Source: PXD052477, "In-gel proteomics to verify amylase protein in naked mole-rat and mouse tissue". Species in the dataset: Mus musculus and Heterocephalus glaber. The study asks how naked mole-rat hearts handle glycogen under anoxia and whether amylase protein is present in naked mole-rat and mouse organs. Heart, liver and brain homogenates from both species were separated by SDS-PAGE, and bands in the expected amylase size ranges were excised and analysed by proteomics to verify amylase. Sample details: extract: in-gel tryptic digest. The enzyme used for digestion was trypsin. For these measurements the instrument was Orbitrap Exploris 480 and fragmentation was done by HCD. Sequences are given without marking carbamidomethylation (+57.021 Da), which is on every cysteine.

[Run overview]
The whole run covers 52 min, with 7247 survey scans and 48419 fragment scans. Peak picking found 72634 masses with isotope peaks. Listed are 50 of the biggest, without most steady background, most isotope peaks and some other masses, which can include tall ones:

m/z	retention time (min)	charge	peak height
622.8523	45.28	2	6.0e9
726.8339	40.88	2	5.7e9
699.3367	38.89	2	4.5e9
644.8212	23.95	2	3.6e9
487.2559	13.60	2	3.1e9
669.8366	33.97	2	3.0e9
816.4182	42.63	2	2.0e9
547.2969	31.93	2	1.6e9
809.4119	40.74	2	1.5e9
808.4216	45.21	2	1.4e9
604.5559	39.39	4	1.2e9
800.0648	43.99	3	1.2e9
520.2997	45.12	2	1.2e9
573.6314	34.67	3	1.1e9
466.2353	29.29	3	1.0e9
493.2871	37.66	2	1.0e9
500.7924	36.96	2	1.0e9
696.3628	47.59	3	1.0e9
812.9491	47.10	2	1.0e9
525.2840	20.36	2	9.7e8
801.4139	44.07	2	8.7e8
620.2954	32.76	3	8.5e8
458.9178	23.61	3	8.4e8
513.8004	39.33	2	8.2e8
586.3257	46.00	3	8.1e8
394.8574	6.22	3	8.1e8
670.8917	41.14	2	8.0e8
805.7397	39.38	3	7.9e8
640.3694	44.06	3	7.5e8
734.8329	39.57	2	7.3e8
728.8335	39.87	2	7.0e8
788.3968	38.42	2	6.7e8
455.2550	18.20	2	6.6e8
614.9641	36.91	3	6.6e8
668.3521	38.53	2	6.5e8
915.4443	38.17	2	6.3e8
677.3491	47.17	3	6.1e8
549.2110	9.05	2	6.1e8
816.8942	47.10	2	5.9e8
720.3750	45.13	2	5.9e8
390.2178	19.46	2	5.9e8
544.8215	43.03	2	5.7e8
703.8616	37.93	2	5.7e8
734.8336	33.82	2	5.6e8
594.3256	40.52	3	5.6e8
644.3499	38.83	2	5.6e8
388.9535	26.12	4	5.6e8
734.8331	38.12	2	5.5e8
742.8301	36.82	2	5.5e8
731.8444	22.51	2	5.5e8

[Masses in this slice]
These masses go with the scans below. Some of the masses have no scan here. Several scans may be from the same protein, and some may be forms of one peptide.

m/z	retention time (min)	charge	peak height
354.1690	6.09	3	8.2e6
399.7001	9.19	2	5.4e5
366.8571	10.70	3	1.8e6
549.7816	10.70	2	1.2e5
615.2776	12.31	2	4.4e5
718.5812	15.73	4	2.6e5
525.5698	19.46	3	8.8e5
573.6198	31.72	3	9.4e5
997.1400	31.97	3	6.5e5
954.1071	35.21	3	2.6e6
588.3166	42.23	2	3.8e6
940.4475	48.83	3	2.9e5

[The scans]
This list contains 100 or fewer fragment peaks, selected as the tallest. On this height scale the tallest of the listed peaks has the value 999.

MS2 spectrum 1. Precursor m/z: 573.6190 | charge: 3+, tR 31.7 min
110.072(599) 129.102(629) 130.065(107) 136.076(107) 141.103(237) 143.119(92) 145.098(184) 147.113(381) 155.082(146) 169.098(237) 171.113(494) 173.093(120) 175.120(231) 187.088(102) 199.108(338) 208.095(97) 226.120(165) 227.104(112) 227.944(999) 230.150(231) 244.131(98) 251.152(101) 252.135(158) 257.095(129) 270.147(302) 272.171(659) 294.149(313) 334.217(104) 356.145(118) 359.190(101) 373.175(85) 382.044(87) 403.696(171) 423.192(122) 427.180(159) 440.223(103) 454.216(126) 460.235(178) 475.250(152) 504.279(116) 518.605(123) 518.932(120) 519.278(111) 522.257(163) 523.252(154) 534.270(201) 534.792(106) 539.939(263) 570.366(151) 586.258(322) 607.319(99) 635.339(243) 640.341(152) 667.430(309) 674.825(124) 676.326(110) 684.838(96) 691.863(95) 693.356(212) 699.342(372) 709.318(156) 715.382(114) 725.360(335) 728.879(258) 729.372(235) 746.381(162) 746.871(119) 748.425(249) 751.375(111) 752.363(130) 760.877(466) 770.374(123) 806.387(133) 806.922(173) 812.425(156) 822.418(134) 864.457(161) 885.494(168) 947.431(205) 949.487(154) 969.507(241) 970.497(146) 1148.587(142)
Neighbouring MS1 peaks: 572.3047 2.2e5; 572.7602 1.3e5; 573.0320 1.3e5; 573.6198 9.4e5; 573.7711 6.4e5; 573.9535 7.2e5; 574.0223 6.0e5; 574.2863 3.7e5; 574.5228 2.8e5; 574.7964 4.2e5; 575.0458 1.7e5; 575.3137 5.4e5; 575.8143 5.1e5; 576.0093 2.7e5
First choice: TPATAEAQHIIYEM(+15.99)K (confidence 0.99)
Ions assigned: {"imm H": 110.07, "y1-H2O": 129.10, "imm Y": 136.08, "y1": 147.11, "a2": 171.11, "b2": 199.11, "int(ATA-H2O)": 226.12, "y2-CH4SO": 230.15, "int(ATA)": 244.13, "b3-H2O": 252.14, "b3": 270.15, "y2": 294.15, "int(ATAE)": 373.18, "y3": 423.19, "b9++": 454.22, "y7++": 475.25, "y4-CH4SO": 522.26, "y14+++": 539.94, "y4": 586.26, "y5-CH4SO": 635.34, "y12-CH4SO++": 693.36, "y5": 699.34, "y12++": 725.36, "y13-CH4SO++": 728.88, "y6-CH4SO": 748.43, "b8-H2O": 752.36, "y13++": 760.88, "b8": 770.37, "y6": 812.43, "y7": 949.49, "y9": 1148.59}

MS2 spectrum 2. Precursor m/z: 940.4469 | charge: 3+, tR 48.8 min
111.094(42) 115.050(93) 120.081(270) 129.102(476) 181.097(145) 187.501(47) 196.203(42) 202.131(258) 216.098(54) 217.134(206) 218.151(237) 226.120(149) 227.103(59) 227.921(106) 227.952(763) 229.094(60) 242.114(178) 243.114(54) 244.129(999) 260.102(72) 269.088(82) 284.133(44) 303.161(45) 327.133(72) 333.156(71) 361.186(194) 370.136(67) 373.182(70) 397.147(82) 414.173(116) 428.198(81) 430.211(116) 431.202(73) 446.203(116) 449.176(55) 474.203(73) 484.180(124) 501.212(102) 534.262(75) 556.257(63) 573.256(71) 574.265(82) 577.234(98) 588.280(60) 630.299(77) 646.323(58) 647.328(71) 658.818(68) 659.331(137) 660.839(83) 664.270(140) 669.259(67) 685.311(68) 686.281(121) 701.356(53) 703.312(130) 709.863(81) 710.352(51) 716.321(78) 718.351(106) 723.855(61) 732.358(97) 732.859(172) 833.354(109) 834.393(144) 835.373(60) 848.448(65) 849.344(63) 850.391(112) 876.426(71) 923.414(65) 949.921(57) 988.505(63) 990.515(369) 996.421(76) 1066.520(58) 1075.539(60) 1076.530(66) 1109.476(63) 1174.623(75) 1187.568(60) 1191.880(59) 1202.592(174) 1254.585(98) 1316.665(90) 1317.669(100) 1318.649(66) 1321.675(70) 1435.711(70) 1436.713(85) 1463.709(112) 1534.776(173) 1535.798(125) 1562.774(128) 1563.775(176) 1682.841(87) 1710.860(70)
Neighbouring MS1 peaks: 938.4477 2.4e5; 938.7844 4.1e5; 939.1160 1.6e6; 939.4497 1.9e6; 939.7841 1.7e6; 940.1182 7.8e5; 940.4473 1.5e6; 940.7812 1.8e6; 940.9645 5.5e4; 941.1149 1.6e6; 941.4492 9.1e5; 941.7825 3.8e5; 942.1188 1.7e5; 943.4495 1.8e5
First choice: not identified

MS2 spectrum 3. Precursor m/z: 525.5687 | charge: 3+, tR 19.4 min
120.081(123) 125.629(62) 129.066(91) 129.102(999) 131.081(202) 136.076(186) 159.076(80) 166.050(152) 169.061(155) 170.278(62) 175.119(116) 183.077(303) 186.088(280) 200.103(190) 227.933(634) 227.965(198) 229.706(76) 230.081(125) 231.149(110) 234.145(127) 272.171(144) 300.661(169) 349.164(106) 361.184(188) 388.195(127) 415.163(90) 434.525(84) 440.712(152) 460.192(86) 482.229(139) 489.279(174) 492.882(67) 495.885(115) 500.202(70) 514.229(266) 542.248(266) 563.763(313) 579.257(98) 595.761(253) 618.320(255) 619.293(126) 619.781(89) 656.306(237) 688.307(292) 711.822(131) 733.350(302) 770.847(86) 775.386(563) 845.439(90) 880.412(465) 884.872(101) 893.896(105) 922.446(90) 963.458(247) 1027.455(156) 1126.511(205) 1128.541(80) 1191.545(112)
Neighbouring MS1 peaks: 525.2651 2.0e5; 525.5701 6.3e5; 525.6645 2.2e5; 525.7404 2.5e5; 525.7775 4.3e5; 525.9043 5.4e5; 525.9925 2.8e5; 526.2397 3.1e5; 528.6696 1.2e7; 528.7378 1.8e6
First choice: AQGQYM(+15.99)FDEKGER (confidence 0.99)
Ions assigned: {"imm F": 120.08, "imm Y": 136.08, "y1": 175.12, "b2-NH3": 183.08, "b2": 200.10, "y5-H2O++": 300.66, "y3": 361.18, "y7++": 440.71, "y8-CH4SO++": 482.23, "y4": 489.28, "y8++": 514.23, "y9-CH4SO++": 563.76, "y9++": 595.76, "y5": 618.32, "y11-CH4SO++": 656.31, "y11++": 688.31, "y6": 733.35, "y7": 880.41, "y8-CH4SO": 963.46, "y8": 1027.46}

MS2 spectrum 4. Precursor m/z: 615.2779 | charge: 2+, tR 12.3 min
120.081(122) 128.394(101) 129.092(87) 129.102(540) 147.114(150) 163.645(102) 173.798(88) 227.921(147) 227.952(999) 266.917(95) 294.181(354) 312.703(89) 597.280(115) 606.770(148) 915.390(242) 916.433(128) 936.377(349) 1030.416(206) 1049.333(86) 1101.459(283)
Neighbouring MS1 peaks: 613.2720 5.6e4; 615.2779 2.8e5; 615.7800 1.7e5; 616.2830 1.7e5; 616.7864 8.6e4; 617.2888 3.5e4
First choice: unknown

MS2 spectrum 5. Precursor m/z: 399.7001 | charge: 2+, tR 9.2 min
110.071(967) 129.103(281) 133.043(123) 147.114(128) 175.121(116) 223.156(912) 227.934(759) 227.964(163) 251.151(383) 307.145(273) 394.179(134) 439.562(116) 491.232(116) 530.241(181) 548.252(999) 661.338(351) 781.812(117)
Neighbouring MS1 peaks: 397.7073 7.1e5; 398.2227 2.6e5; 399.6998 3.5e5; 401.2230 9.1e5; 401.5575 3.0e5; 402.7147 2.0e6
First choice: HIGPSCK (confidence 0.99)
Ions assigned: {"imm H": 110.07, "y1-H2O": 129.10, "imm C(cam)": 133.04, "y1": 147.11, "a2": 223.16, "b2": 251.15, "y2": 307.15, "y3": 394.18, "y4": 491.23, "y5-H2O": 530.24, "y5": 548.25, "y6": 661.34}

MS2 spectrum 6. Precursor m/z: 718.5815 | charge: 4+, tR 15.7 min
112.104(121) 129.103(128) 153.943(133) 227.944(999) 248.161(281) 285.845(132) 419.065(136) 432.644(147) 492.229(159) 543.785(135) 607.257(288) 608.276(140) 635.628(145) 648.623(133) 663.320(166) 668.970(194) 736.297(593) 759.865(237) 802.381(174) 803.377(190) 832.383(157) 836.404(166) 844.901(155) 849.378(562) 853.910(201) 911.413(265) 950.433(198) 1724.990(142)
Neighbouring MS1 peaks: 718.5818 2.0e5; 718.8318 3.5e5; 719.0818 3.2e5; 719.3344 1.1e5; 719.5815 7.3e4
First choice: RKS(-18.01)SSSVQLMESSESTNTTIEDEDTK (confidence 0.05) or RKSS(-18.01)SSVQLMESSESTNTTIEDEDTK (confidence 0.05) or RKSSS(-18.01)SVQLMESSESTNTTIEDEDTK (confidence 0.05) or RKSSSS(-18.01)VQLMESSESTNTTIEDEDTK (confidence 0.05)
Positional isomers that this scan does not fully resolve.
Ions assigned for the first candidate: {"y1-H2O": 129.10, "y2": 248.16, "y4": 492.23, "b10++": 543.79, "y5": 607.26, "y6": 736.30, "b14++": 759.87, "b15++": 803.38, "b16-H2O++": 844.90, "y7": 849.38, "b16++": 853.91, "y8": 950.43}

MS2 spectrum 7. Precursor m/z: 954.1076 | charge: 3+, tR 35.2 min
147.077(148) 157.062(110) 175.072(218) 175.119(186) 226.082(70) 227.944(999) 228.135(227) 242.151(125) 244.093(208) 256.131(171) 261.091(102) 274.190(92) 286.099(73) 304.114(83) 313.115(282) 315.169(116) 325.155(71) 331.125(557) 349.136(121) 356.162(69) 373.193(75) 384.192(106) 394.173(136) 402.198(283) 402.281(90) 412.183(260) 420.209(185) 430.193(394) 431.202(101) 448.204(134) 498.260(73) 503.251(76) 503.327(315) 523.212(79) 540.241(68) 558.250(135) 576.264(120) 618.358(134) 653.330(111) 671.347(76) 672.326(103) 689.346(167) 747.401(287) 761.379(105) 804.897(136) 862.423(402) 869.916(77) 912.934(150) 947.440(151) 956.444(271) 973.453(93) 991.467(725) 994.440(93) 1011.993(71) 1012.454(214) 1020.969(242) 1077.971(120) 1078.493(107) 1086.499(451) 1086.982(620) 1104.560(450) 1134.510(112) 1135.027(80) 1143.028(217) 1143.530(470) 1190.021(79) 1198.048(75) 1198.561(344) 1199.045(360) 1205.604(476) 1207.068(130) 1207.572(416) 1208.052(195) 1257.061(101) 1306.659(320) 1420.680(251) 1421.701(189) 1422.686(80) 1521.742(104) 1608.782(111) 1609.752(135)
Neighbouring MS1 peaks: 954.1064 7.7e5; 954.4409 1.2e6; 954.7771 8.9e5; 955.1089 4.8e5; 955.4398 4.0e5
First choice: SSSSVQLMESSESTNTTIEDEDTKVR (confidence 0.99)
Ions assigned: {"a2": 147.08, "b2-H2O": 157.06, "b2": 175.07, "y1": 175.12, "int(VQ)": 228.14, "int(QL)": 242.15, "b3-H2O": 244.09, "int(ME)": 261.09, "y2": 274.19, "int(ESS)": 304.11, "int(SVQ)": 315.17, "b4-H2O": 331.13, "b4": 349.14, "int(QLM)": 373.19, "int(SSVQ)": 402.20, "y3": 402.28, "a5": 420.21, "b5-H2O": 430.19, "b5": 448.20, "y4": 503.33, "b6-H2O": 558.25, "b6": 576.26, "y5": 618.36, "b7-H2O": 671.35, "b7-NH3": 672.33, "b7": 689.35, "y6": 747.40, "y13++": 761.38, "y14++": 804.90, "y7": 862.42, "y16++": 912.93, "y17-H2O++": 947.44, "y17++": 956.44, "y8-H2O": 973.45, "y8": 991.47, "y18-NH3++": 1012.45, "y18++": 1020.97, "y19-NH3++": 1077.97, "y19++": 1086.50, "y9": 1104.56, "y20-NH3++": 1134.51, "y20++": 1143.03, "y20++ isotope": 1143.53, "y21-H2O++": 1198.05, "y21-NH3++": 1198.56, "y10": 1205.60, "y21++": 1207.07, "y11": 1306.66, "y12": 1420.68, "y13": 1521.74, "y14": 1608.78}

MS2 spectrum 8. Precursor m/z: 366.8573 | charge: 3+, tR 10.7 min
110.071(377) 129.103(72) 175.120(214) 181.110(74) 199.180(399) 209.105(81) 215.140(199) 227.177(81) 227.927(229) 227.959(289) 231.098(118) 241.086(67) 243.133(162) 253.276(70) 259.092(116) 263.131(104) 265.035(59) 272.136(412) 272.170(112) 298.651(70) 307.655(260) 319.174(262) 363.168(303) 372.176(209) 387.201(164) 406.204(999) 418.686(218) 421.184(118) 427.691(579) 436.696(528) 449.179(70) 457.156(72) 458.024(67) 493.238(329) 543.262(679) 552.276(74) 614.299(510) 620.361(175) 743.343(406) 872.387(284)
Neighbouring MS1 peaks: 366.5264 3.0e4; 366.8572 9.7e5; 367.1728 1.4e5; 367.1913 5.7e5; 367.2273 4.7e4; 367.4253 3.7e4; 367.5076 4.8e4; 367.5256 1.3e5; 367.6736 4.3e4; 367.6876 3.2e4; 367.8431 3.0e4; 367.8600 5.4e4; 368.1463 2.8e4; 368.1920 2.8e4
First choice: IIEEAHSSGR (confidence 0.99)
Ions assigned: {"imm H": 110.07, "y1": 175.12, "int(AH-CO)": 181.11, "a2": 199.18, "int(AH)": 209.11, "int(IE-CO)": 215.14, "b2": 227.18, "int(EE-CO)": 231.10, "int(IE)": 243.13, "int(EE)": 259.09, "y5-H2O++": 263.13, "y5++": 272.14, "y6-H2O++": 298.65, "y6++": 307.66, "y3": 319.17, "y7-H2O++": 363.17, "y7++": 372.18, "y4": 406.20, "y8-H2O++": 427.69, "y8++": 436.70, "y9++": 493.24, "y5": 543.26, "y6": 614.30, "y7": 743.34, "y8": 872.39}

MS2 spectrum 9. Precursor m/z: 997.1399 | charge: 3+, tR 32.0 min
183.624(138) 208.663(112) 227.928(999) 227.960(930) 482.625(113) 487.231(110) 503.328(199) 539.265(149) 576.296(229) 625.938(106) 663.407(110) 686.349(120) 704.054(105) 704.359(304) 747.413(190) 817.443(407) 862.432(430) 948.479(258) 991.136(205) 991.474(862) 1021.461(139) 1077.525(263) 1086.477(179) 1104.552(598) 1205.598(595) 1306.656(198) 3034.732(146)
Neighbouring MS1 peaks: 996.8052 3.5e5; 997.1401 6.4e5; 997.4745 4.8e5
First choice: KSSSSVQLMESSESTNTTIEDEDTKVR isolated at M+1 (confidence 0.90)
Ions assigned: {"y8-H2O++": 487.23, "y4": 503.33, "b10++": 539.27, "b6": 576.30, "b7-H2O": 686.35, "b7": 704.36, "y6": 747.41, "b8": 817.44, "y7": 862.43, "b9": 948.48, "precursor-NH3+++": 991.14, "y8": 991.47, "b10": 1077.53, "y19++": 1086.48, "y9": 1104.55, "y10": 1205.60, "y11": 1306.66}

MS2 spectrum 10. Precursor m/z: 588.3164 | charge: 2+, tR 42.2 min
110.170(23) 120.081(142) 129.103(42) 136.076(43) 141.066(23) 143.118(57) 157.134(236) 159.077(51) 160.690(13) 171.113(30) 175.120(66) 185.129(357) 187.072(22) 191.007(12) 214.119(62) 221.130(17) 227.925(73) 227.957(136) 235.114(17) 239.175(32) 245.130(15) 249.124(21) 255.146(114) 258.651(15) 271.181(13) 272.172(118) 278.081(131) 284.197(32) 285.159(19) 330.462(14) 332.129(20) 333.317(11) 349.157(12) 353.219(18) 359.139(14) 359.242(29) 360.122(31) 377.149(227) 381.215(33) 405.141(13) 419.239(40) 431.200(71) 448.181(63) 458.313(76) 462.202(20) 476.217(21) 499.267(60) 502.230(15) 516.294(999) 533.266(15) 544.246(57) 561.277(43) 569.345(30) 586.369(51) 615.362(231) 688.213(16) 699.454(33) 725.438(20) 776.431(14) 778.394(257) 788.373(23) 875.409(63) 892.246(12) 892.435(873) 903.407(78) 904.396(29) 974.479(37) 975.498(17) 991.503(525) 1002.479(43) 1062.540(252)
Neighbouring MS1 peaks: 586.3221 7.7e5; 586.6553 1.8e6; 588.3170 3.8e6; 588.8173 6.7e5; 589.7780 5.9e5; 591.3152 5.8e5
First choice: LAVNRCDTVK (confidence 0.45)
Ions assigned: {"y1-H2O": 129.10, "int(AV-CO)": 143.12, "a2": 157.13, "int(AV)": 171.11, "b2": 185.13, "int(VN)": 214.12, "b3": 284.20, "int(AVN)": 285.16, "b4-NH3": 381.22, "y6": 778.39, "y7-NH3": 875.41, "y7": 892.44, "y8-NH3": 974.48, "y8": 991.50, "y9": 1062.54}

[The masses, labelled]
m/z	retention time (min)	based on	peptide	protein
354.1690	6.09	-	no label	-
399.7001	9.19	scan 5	HIGPSCK	Etnppl
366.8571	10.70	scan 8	IIEEAHSSGR	Etnppl
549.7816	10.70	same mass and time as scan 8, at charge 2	IIEEAHSSGR	Etnppl
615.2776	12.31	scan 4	no label	-
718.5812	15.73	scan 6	RKS(-18.01)SSSVQLMESSESTNTTIEDEDTK (only a guess)	calcium/calmodulin-dependent protein kinase (G5C394), if the peptide is right
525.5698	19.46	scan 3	AQGQYM(+15.99)FDEKGER	Etnppl
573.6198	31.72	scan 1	TPATAEAQHIIYEM(+15.99)K	Etnppl
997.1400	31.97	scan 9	KSSSSVQLMESSESTNTTIEDEDTKVR isolated at M+1	calcium/calmodulin-dependent protein kinase (G5C394)
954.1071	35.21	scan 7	SSSSVQLMESSESTNTTIEDEDTKVR	calcium/calmodulin-dependent protein kinase (G5C394)
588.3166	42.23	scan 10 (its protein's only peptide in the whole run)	LAVNRCDTVK (only a guess)	Zc3h11a, if the peptide is right (rests on one peptide)
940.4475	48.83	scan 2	no label	-

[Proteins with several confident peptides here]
- Scans 1, 3, 5 and 8: 4 peptides of Ethanolamine-phosphate phospho-lyase (Etnppl, Q8BWU8, Mus musculus). These scans cover residues 17-23, 36-48, 196-205 and 379-393 of its 499 residues.
- Scans 7 and 9: 2 peptides of calcium/calmodulin-dependent protein kinase (GW7_00118, G5C394, Heterocephalus glaber). These scans cover residues 437-463 of its 595 residues. Scan 6 may belong here too.